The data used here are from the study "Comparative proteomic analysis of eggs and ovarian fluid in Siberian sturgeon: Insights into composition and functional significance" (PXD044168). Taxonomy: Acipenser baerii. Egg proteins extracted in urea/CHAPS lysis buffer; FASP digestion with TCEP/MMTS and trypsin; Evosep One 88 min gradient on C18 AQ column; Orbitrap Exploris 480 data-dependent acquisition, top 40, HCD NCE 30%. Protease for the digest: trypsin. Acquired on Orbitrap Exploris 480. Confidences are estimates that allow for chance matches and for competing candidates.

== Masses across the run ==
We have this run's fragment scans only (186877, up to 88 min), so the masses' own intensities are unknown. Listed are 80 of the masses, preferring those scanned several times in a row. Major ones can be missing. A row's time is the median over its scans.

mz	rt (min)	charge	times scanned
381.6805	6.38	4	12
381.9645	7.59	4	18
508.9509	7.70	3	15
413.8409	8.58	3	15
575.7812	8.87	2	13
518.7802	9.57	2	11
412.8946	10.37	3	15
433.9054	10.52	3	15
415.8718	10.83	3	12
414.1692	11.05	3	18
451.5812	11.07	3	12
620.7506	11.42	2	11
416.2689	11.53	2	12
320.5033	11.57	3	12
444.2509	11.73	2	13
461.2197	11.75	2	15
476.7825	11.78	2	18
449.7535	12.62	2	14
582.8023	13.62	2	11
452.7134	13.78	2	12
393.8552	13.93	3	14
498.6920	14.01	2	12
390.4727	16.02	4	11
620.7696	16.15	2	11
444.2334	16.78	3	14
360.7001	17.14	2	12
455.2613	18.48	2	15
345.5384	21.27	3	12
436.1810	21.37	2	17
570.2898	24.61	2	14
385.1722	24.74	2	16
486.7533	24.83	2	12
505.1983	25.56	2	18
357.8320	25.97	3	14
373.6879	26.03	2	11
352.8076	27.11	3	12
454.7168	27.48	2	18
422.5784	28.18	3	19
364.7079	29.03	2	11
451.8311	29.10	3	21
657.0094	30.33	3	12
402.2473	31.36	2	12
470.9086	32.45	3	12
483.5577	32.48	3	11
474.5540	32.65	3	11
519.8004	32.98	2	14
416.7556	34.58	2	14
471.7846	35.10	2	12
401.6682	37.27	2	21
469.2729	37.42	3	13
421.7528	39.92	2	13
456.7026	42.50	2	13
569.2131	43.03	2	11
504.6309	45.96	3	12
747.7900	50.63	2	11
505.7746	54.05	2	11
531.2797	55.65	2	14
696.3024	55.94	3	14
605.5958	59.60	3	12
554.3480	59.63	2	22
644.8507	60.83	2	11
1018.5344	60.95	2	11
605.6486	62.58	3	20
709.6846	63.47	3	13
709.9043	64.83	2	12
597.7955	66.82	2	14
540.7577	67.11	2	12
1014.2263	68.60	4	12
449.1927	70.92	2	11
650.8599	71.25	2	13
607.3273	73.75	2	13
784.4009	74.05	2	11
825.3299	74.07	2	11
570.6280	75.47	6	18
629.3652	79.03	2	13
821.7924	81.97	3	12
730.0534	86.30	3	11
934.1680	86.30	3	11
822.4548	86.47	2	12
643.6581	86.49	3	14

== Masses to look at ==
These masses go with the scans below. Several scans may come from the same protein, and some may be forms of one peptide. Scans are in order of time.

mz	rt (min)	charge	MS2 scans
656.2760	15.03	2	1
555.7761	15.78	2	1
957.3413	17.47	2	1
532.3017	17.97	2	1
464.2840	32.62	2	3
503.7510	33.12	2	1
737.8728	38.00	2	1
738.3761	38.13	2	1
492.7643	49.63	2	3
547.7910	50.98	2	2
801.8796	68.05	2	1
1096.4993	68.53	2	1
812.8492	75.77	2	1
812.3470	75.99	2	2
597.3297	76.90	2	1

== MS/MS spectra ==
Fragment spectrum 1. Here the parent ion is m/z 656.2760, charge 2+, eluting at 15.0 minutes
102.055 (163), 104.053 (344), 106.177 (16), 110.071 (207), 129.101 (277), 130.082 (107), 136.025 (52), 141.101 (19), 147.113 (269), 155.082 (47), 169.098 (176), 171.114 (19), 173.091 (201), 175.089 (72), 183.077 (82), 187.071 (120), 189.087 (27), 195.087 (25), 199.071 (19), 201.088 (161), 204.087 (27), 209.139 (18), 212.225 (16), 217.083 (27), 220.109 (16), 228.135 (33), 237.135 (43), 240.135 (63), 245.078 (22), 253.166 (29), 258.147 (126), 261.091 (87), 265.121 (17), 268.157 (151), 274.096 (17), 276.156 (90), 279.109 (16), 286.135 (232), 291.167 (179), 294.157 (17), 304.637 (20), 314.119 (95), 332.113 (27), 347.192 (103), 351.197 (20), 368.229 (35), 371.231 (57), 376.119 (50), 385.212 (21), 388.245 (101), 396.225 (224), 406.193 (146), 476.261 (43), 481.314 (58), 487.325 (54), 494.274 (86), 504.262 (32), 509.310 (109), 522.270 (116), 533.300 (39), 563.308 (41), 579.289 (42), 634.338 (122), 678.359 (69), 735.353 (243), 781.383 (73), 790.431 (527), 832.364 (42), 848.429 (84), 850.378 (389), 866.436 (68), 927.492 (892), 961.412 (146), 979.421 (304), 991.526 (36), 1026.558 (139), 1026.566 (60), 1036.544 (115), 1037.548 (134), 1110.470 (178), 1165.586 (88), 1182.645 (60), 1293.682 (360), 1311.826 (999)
Top hit: EAMEDSEIDGSK via the M+1 peak
Confidence: 0.99
Protein: Nucleolin (EOD39_7683, A0A444U685, Acipenser ruthenus)
Identified fragments: 102.06 = a(1)+ | 104.05 = imm M | 129.10 = y(1)-H2O+ | 147.11 = y(1)+ | 173.09 = a(2)+ | 183.08 = b(2)-H2O+ | 201.09 = b(2)+ | 291.17 = y(3)+ | 314.12 = b(3)-H2O+ | 376.12 = internal MED | 406.19 = y(4)+ | 735.35 = y(7)+ | 832.36 = y(8)-H2O+ | 850.38 = y(8)+ | 961.41 = y(9)-H2O+ | 979.42 = y(9)+ | 1110.47 = y(10)+

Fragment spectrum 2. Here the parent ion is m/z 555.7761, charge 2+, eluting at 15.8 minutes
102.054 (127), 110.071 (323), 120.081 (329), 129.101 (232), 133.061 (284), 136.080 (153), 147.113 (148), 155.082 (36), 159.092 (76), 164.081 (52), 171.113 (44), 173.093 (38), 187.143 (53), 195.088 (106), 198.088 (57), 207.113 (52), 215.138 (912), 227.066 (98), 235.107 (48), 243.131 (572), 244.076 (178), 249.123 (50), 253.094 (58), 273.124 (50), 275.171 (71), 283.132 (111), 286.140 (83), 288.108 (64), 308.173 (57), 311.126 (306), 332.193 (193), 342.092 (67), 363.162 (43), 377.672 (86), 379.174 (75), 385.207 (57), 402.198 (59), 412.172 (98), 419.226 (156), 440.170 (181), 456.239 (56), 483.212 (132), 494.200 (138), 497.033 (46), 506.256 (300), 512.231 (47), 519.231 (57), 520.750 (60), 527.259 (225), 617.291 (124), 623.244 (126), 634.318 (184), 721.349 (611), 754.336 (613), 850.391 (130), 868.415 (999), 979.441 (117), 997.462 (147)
Top hit: LEFSQSSGQK
Confidence: 0.99
Protein: Nucleolin (EOD39_7683, A0A444U685, Acipenser ruthenus)
Identified fragments: 102.05 = imm E | 120.08 = imm F | 129.10 = y(1)-H2O+ | 147.11 = y(1)+ | 207.11 = internal FS-CO | 215.14 = a(2)+ | 235.11 = internal FS | 243.13 = b(2)+ | 275.17 = y(2)+ | 332.19 = y(3)+ | 402.20 = y(4)-NH3+ | 419.23 = y(4)+ | 506.26 = y(5)+ | 617.29 = y(6)-NH3+ | 634.32 = y(6)+ | 721.35 = y(7)+ | 868.42 = y(8)+ | 979.44 = y(9)-H2O+ | 997.46 = y(9)+

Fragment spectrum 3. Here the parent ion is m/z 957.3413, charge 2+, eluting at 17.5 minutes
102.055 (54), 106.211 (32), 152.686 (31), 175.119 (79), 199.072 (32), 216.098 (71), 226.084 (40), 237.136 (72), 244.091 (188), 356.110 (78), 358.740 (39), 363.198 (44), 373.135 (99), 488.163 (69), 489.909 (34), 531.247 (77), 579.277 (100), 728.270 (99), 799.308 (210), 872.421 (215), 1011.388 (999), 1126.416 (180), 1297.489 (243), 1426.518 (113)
Top hit: NEEDEGNDPDAC[Methylthio]SETSR
Confidence: 0.99
Protein: Heterogeneous nuclear ribonucleoprotein D0 isoform X1 (HNRNPD, A0AAD8LU24, Acipenser oxyrinchus)
Identified fragments: 102.06 = imm E | 175.12 = y(1)+ | 216.10 = a(2)+ | 226.08 = b(2)-H2O+ | 244.09 = b(2)+ | 356.11 = b(3)-NH3+ | 363.20 = y(3)+ | 373.14 = b(3)+ | 488.16 = b(4)+ | 579.28 = y(5)+ | 728.27 = y(6)+ | 799.31 = y(7)+ | 1011.39 = y(9)+ | 1126.42 = y(10)+ | 1297.49 = y(12)+ | 1426.52 = y(13)+

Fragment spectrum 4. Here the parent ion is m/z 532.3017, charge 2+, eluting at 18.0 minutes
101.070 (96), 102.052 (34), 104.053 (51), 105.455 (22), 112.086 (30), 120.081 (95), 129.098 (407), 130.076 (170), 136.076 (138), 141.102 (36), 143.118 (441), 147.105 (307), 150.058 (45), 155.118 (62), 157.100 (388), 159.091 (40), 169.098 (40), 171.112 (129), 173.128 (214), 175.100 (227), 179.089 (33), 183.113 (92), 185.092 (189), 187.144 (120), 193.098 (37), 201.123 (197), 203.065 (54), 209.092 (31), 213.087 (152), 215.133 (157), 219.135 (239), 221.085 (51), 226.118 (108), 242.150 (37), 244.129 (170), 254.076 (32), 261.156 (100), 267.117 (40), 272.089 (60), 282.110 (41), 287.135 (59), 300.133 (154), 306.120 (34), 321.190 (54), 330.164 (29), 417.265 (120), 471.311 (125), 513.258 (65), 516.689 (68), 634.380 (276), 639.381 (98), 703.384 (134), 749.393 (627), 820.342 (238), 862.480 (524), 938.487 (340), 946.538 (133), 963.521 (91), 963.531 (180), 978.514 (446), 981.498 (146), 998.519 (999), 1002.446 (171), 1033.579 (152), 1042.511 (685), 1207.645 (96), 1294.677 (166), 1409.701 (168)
Top hit: VTLDYARPK via the M+1 peak
Confidence: 0.98
Protein: Nucleolin (EOD39_7683, A0A444U685, Acipenser ruthenus)
Identified fragments: 112.09 = imm R-NH3 | 136.08 = imm Y | 173.13 = a(2)+ | 183.11 = b(2)-H2O+ | 201.12 = b(2)+ | 471.31 = y(4)+ | 749.39 = y(6)+ | 862.48 = y(7)+ | 963.53 = y(8)+

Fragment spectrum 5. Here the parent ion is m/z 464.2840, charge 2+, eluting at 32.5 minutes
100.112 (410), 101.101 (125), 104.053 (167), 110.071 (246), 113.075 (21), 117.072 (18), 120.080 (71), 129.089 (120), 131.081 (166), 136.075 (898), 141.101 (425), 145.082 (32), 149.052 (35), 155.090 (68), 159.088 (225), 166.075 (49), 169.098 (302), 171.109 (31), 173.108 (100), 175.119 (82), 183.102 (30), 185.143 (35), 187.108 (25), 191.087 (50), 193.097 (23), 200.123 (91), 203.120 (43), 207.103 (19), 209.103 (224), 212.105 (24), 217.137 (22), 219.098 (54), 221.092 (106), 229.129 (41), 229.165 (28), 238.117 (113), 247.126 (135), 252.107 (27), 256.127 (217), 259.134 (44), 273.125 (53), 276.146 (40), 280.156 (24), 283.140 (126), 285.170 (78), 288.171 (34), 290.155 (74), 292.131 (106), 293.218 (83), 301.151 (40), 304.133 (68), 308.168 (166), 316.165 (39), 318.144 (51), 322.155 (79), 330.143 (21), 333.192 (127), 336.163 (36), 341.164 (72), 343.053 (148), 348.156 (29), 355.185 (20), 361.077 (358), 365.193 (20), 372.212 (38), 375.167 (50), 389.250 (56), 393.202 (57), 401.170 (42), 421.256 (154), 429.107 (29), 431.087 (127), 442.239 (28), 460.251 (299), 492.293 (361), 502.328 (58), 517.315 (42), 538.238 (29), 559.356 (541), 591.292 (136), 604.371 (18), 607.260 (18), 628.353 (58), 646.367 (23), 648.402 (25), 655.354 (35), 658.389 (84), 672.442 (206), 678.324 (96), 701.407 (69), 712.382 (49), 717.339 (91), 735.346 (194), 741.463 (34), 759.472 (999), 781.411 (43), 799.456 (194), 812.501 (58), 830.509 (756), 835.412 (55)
Top hit: SPAIGTLLR
Confidence: 0.30
Protein: Plexin-B1 (PLXNB1, A0AAD8CXH7, Acipenser oxyrinchus), if the peptide is right
Identified fragments: 175.12 = y(1)+ | 238.12 = b(3)-H2O+ | 256.13 = b(3)+ | 502.33 = y(4)+ | 559.36 = y(5)+ | 672.44 = y(6)+

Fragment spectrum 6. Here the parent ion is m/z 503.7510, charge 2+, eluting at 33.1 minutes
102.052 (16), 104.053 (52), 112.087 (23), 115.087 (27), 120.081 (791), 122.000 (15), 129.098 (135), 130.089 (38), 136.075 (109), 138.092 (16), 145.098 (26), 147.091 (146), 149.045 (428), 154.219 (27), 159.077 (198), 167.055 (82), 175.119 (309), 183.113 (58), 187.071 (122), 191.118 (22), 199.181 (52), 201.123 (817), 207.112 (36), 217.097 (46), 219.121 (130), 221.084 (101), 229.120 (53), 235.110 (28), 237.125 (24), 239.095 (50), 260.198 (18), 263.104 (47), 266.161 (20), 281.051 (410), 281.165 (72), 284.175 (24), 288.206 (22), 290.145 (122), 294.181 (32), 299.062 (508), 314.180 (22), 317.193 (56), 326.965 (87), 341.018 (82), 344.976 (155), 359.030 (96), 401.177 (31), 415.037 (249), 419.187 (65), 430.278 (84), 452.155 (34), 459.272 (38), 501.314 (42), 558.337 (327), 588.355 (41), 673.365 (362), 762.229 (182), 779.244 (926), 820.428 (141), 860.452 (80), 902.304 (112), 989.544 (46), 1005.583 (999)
Top hit: DAFDGAIAAR
Confidence: 0.99
Protein: Nucleolin (EOD39_7683, A0A444U685, Acipenser ruthenus)
Identified fragments: 112.09 = imm R-NH3 | 120.08 = imm F | 159.08 = a(2)+ | 175.12 = y(1)+ | 187.07 = b(2)+ | 317.19 = y(3)+ | 430.28 = y(4)+ | 501.31 = y(5)+ | 558.34 = y(6)+ | 673.37 = y(7)+ | 820.43 = y(8)+

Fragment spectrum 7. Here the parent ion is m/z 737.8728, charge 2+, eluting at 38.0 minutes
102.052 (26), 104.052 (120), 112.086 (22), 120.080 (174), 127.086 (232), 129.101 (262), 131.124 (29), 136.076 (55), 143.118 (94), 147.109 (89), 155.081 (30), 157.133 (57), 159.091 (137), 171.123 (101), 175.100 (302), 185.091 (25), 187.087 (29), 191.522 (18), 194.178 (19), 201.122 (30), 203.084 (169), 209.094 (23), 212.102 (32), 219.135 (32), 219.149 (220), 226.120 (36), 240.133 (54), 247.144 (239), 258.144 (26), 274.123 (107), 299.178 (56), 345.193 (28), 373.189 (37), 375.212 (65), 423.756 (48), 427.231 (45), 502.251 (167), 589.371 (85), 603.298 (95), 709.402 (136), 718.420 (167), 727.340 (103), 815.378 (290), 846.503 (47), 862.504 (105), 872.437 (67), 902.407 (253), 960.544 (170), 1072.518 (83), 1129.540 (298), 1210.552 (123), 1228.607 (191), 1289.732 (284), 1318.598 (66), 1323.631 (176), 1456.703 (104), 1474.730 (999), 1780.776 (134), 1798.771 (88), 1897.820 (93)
Top hit: VFVGGLSPDTPEEK
Confidence: 0.99
Protein: Heterogeneous nuclear ribonucleoprotein D0 isoform X1 (HNRNPD, A0AAD8LU24, Acipenser oxyrinchus)
Identified fragments: 120.08 = imm F | 129.10 = y(1)-H2O+ | 219.15 = a(2)+ | 247.14 = b(2)+ | 258.14 = y(2)-H2O+ | 502.25 = y(4)+ | 603.30 = y(5)+ | 815.38 = y(7)+ | 902.41 = y(8)+ | 1072.52 = y(10)+ | 1129.54 = y(11)+ | 1228.61 = y(12)+

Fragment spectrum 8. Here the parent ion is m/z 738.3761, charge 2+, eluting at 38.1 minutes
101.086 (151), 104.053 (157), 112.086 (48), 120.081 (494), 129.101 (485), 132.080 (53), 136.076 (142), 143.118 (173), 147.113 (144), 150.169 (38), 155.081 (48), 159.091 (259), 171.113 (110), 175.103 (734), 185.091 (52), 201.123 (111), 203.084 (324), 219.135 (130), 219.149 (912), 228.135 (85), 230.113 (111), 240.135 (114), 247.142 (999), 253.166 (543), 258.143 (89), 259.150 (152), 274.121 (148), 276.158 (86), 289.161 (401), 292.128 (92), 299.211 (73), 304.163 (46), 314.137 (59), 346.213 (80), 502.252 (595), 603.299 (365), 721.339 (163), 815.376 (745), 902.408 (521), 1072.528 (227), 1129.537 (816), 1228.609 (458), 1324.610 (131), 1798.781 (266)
Top hit: VFVGGLSPDTPEEK via the M+1 peak
Confidence: 0.99
Protein: Heterogeneous nuclear ribonucleoprotein D0 isoform X1 (HNRNPD, A0AAD8LU24, Acipenser oxyrinchus)
Identified fragments: 120.08 = imm F | 129.10 = y(1)-H2O+ | 143.12 = internal GL-CO | 147.11 = y(1)+ | 171.11 = internal GL | 185.09 = internal SP | 201.12 = internal LS | 219.15 = a(2)+ | 228.14 = internal GGL | 247.14 = b(2)+ | 258.14 = y(2)-H2O+ | 276.16 = y(2)+ | 304.16 = internal FVG | 314.14 = internal PDT | 346.21 = b(3)+ | 502.25 = y(4)+ | 603.30 = y(5)+ | 815.38 = y(7)+ | 902.41 = y(8)+ | 1072.53 = y(10)+ | 1129.54 = y(11)+ | 1228.61 = y(12)+

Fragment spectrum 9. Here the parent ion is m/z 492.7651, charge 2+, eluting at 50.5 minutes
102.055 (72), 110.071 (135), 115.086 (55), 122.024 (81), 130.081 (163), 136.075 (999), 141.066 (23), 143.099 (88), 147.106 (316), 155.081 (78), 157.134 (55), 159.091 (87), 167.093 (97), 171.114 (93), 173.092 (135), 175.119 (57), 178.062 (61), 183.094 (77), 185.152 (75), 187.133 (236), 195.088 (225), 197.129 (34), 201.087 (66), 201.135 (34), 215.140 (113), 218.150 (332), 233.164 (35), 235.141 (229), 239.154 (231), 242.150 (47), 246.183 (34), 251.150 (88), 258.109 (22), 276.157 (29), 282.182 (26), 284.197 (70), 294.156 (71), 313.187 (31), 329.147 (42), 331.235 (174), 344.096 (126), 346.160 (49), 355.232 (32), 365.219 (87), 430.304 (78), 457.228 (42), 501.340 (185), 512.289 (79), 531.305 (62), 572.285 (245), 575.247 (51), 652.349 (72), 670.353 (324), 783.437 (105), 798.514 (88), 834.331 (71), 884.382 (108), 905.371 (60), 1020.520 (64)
Top hit: EALGTFFAK via the M+1 peak
Confidence: 0.99
Protein: Nucleolin (EOD39_7683, A0A444U685, Acipenser ruthenus)
Identified fragments: 102.06 = a(1)+ | 173.09 = a(2)+ | 201.09 = b(2)+ | 218.15 = y(2)+ | 365.22 = y(3)+ | 512.29 = y(4)+ | 652.35 = y(6)-H2O+ | 670.35 = y(6)+ | 783.44 = y(7)+

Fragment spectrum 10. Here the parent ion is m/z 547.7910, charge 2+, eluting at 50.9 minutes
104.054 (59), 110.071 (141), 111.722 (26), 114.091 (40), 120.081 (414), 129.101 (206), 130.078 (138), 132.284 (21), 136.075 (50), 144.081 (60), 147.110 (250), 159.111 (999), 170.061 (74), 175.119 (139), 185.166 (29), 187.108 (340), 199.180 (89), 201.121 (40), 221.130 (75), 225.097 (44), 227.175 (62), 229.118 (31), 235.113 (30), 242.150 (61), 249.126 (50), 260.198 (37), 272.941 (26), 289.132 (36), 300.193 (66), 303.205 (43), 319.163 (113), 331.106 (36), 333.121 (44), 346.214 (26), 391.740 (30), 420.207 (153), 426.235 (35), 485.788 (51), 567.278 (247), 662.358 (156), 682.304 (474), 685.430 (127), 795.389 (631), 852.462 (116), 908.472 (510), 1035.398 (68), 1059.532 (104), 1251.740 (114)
Top hit: SVILDFTGDK
Confidence: 0.99
Protein: Nucleolin (EOD39_7683, A0A444U685, Acipenser ruthenus)
Identified fragments: 120.08 = imm F | 129.10 = y(1)-H2O+ | 147.11 = y(1)+ | 159.11 = a(2)+ | 187.11 = b(2)+ | 199.18 = internal IL-CO | 227.18 = internal IL | 229.12 = internal LD | 300.19 = b(3)+ | 319.16 = y(3)+ | 420.21 = y(4)+ | 567.28 = y(5)+ | 682.30 = y(6)+ | 795.39 = y(7)+ | 908.47 = y(8)+

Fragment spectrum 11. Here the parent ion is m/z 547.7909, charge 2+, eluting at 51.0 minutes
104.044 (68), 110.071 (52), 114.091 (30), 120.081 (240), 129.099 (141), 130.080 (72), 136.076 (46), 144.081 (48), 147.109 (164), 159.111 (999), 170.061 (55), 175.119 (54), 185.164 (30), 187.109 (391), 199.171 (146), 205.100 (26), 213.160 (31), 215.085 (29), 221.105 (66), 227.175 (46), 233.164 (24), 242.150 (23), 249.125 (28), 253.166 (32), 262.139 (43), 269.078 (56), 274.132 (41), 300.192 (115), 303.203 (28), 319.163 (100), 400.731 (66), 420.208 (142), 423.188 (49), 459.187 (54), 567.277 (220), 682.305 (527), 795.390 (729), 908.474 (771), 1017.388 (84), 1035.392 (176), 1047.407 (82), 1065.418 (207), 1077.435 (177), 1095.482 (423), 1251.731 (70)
The same precursor as scan 10 and at about the same time. Shared peaks include that scan's b(2)+, b(3)+, y(3)+, y(4)+, y(5)+, y(6)+, y(7)+ and y(8)+.
Top hit: SVILDFTGDK
Confidence: 0.99
Protein: Nucleolin (EOD39_7683, A0A444U685, Acipenser ruthenus)
Identified fragments: 120.08 = imm F | 159.11 = a(2)+ | 185.16 = internal VI-CO | 187.11 = b(2)+ | 213.16 = internal VI | 227.18 = internal IL | 249.13 = internal FT | 262.14 = y(2)+ | 300.19 = b(3)+ | 319.16 = y(3)+ | 420.21 = y(4)+ | 567.28 = y(5)+ | 682.31 = y(6)+ | 795.39 = y(7)+ | 908.47 = y(8)+

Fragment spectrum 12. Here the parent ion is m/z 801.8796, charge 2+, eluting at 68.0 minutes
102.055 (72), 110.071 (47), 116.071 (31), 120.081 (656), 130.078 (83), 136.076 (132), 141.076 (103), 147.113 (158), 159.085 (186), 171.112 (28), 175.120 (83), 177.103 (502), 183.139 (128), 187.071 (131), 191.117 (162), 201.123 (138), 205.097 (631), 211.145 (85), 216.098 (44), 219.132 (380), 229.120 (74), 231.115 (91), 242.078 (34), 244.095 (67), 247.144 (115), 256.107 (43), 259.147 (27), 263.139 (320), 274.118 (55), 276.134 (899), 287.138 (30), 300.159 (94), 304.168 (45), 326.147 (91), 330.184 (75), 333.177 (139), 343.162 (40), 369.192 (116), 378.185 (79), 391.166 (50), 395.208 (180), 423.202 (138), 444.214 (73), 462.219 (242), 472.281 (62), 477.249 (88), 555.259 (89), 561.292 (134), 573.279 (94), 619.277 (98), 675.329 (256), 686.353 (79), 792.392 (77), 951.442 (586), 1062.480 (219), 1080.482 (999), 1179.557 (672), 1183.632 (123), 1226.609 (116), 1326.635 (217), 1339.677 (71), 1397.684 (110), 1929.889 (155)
Top hit: GFAFVEFENVEDAK via the M+1 peak
Confidence: 0.99
Protein: Nucleolin (EOD39_7683, A0A444U685, Acipenser ruthenus)
Identified fragments: 102.06 = imm E | 120.08 = imm F | 147.11 = y(1)+ | 177.10 = a(2)+ | 187.07 = internal DA | 201.12 = y(2)-NH3+ | 205.10 = b(2)+ | 216.10 = internal EN-CO | 229.12 = internal VE | 244.10 = internal EN | 247.14 = internal FV | 276.13 = b(3)+ | 333.18 = y(3)+ | 343.16 = internal ENV | 395.21 = a(4)+ | 423.20 = b(4)+ | 444.21 = y(4)-H2O+ | 462.22 = y(4)+ | 561.29 = y(5)+ | 675.33 = y(6)+ | 951.44 = y(8)+ | 1062.48 = y(9)-H2O+ | 1080.48 = y(9)+ | 1179.56 = y(10)+ | 1326.64 = y(11)+

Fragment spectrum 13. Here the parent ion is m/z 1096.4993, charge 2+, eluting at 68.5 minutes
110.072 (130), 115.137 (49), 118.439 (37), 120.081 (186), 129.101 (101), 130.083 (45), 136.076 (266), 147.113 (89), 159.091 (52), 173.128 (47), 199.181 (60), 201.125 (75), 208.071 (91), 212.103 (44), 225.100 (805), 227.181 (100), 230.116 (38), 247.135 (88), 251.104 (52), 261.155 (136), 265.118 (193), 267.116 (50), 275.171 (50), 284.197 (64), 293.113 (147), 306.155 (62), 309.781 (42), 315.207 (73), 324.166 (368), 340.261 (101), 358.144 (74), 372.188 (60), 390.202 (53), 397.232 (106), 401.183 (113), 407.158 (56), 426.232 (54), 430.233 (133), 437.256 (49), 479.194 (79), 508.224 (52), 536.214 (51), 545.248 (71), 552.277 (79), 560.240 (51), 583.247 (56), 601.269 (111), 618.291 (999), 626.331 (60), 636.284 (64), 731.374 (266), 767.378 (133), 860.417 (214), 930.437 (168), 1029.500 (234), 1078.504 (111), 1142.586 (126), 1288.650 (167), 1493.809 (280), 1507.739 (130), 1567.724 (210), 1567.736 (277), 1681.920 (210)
Top hit: EYFGGYGEVESIELPMENK via the M+1 peak
Confidence: 0.90
Protein: Heterogeneous nuclear ribonucleoprotein D0 isoform X1 (HNRNPD, A0AAD8LU24, Acipenser oxyrinchus)
Identified fragments: 120.08 = imm F | 129.10 = y(1)-H2O+ | 136.08 = imm Y | 147.11 = y(1)+ | 261.16 = y(2)+ | 265.12 = a(2)+ | 293.11 = b(2)+ | 358.14 = internal PME | 372.19 = y(3)-H2O+ | 390.20 = y(3)+ | 407.16 = internal GYGE | 479.19 = b(4)-H2O+ | 536.21 = b(5)-H2O+ | 601.27 = y(5)-NH3+ | 618.29 = y(5)+ | 731.37 = y(6)+ | 860.42 = y(7)+ | 1288.65 = y(11)+

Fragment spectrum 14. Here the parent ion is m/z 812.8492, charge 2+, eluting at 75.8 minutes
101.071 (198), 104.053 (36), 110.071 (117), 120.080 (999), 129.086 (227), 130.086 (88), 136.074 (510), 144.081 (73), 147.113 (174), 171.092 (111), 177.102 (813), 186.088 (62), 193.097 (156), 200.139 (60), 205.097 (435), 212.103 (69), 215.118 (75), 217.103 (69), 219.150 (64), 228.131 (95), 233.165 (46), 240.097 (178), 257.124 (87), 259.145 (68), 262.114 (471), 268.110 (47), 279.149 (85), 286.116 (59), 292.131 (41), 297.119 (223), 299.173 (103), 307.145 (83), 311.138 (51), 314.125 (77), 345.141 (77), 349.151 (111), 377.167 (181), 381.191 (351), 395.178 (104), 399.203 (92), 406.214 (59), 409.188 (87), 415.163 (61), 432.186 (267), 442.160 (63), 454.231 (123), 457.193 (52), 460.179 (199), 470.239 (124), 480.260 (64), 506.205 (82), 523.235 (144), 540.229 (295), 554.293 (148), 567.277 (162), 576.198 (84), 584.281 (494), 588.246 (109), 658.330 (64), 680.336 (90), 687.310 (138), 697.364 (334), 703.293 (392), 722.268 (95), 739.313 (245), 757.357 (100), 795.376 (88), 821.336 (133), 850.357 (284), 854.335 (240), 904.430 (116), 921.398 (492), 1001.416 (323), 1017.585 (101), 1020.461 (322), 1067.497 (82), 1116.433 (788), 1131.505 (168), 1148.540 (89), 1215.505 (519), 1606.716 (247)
Top hit: GFGFVDFDSEQVC[Methylthio]K via the M+1 peak
Confidence: 0.99
Protein: Nucleolin (EOD39_7683, A0A444U685, Acipenser ruthenus)
Identified fragments: 101.07 = imm Q | 120.08 = imm F | 130.09 = y(1)-NH3+ | 147.11 = y(1)+ | 177.10 = a(2)+ | 205.10 = b(2)+ | 262.11 = b(3)+ | 345.14 = internal SEQ | 377.17 = y(3)-H2O+ | 381.19 = a(4)+ | 395.18 = y(3)+ | 409.19 = b(4)+ | 506.21 = y(4)-NH3+ | 523.24 = y(4)+ | 739.31 = y(6)+ | 854.34 = y(7)+ | 1001.42 = y(8)+ | 1116.43 = y(9)+ | 1215.51 = y(10)+

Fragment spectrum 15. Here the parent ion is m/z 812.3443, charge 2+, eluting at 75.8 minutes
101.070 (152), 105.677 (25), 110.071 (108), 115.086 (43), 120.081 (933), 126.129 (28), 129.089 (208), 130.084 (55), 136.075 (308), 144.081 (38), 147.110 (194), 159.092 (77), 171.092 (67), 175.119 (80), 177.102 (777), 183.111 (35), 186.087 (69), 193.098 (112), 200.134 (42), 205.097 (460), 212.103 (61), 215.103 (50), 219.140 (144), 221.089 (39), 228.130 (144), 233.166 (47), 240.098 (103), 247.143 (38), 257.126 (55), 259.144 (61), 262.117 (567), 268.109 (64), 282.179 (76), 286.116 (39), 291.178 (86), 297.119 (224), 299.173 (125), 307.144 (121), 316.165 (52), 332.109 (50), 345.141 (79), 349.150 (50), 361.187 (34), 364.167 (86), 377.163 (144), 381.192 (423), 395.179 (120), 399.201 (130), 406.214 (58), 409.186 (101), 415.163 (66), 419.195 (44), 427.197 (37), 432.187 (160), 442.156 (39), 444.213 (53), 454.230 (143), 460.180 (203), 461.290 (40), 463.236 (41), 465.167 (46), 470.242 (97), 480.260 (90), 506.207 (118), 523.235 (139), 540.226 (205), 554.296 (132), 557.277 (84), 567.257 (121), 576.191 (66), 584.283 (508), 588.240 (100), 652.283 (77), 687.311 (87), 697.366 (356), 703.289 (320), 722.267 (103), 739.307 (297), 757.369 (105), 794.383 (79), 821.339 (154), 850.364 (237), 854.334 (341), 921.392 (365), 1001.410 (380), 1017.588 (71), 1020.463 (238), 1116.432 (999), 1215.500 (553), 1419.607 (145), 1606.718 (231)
Top hit: GFGFVDFDSEQVC[Methylthio]K
Confidence: 0.99
Protein: Nucleolin (EOD39_7683, A0A444U685, Acipenser ruthenus)
Identified fragments: 101.07 = imm Q | 120.08 = imm F | 130.08 = y(1)-NH3+ | 147.11 = y(1)+ | 177.10 = a(2)+ | 205.10 = b(2)+ | 215.10 = internal VD | 247.14 = internal FV | 262.12 = b(3)+ | 332.11 = internal DSE | 345.14 = internal SEQ | 381.19 = a(4)+ | 395.18 = y(3)+ | 409.19 = b(4)+ | 506.21 = y(4)-NH3+ | 523.24 = y(4)+ | 652.28 = y(5)+ | 739.31 = y(6)+ | 854.33 = y(7)+ | 1001.41 = y(8)+ | 1116.43 = y(9)+ | 1215.50 = y(10)+ | 1419.61 = y(12)+
Likely interfering peptide: QQGYQVAFYYDDK, charge 2, m/z 812.87; its peaks: 257.13 = b(2)+ | 377.16 = y(3)+ | 540.23 = y(4)+ | 703.29 = y(5)+ | 850.36 = y(6)+ | 921.39 = y(7)+ | 1020.46 = y(8)+

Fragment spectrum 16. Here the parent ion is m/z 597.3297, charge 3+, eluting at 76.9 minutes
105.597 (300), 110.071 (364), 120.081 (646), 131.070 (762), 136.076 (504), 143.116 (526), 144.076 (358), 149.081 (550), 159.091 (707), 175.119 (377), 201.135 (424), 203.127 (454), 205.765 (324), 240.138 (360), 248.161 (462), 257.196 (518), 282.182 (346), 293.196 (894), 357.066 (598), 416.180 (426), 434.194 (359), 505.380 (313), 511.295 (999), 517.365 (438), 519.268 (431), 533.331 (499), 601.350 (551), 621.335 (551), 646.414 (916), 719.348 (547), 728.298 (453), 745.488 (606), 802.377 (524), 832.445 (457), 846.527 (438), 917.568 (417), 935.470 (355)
Top hit: ISVMGGEQAATVLATITK
Confidence: 0.90
Protein: Methylcrotonoyl-CoA carboxylase beta chain, mitochondrial (Mccc2, A0AAD8CE23, Acipenser oxyrinchus)
Identified fragments: 248.16 = y(2)+ | 282.18 = b(3)-H2O+ | 533.33 = y(5)+ | 646.41 = y(6)+ | 745.49 = y(7)+ | 802.38 = b(8)+ | 846.53 = y(8)+ | 917.57 = y(9)+

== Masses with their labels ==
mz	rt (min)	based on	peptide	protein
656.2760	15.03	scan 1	EAMEDSEIDGSK via the M+1 peak	Nucleolin (A0A444U685)
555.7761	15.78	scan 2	LEFSQSSGQK	Nucleolin (A0A444U685)
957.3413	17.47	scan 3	NEEDEGNDPDAC[Methylthio]SETSR	HNRNPD
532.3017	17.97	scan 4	VTLDYARPK via the M+1 peak	Nucleolin (A0A444U685)
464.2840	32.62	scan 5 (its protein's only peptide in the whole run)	SPAIGTLLR (only a guess)	PLXNB1, if the peptide is right (rests on one peptide)
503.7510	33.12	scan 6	DAFDGAIAAR	Nucleolin (A0A444U685)
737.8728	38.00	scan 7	VFVGGLSPDTPEEK	HNRNPD
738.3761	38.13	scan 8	VFVGGLSPDTPEEK via the M+1 peak	HNRNPD
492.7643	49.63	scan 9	EALGTFFAK via the M+1 peak	Nucleolin (A0A444U685)
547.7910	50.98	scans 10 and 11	SVILDFTGDK	Nucleolin (A0A444U685)
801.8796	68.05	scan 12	GFAFVEFENVEDAK via the M+1 peak	Nucleolin (A0A444U685)
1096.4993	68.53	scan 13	EYFGGYGEVESIELPMENK via the M+1 peak	HNRNPD
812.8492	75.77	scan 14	GFGFVDFDSEQVC[Methylthio]K via the M+1 peak	Nucleolin (A0A444U685)
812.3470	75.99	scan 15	GFGFVDFDSEQVC[Methylthio]K	Nucleolin (A0A444U685)
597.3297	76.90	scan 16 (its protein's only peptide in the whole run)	ISVMGGEQAATVLATITK	Mccc2 (rests on one peptide)

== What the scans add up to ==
- Scans 1, 2, 4, 6, 9, 10, 11, 12, 14 and 15: 8 peptides of Nucleolin (EOD39_7683, A0A444U685, Acipenser ruthenus). These scans cover residues 257-265, 395-404, 458-471, 489-498, 528-537, 549-562 and 566-586 of its 652 residues.
- Scans 3, 7, 8 and 13: 3 peptides of Heterogeneous nuclear ribonucleoprotein D0 isoform X1 (HNRNPD, A0AAD8LU24, Acipenser oxyrinchus). These scans cover residues 53-69, 156-169 and 172-190 of its 309 residues.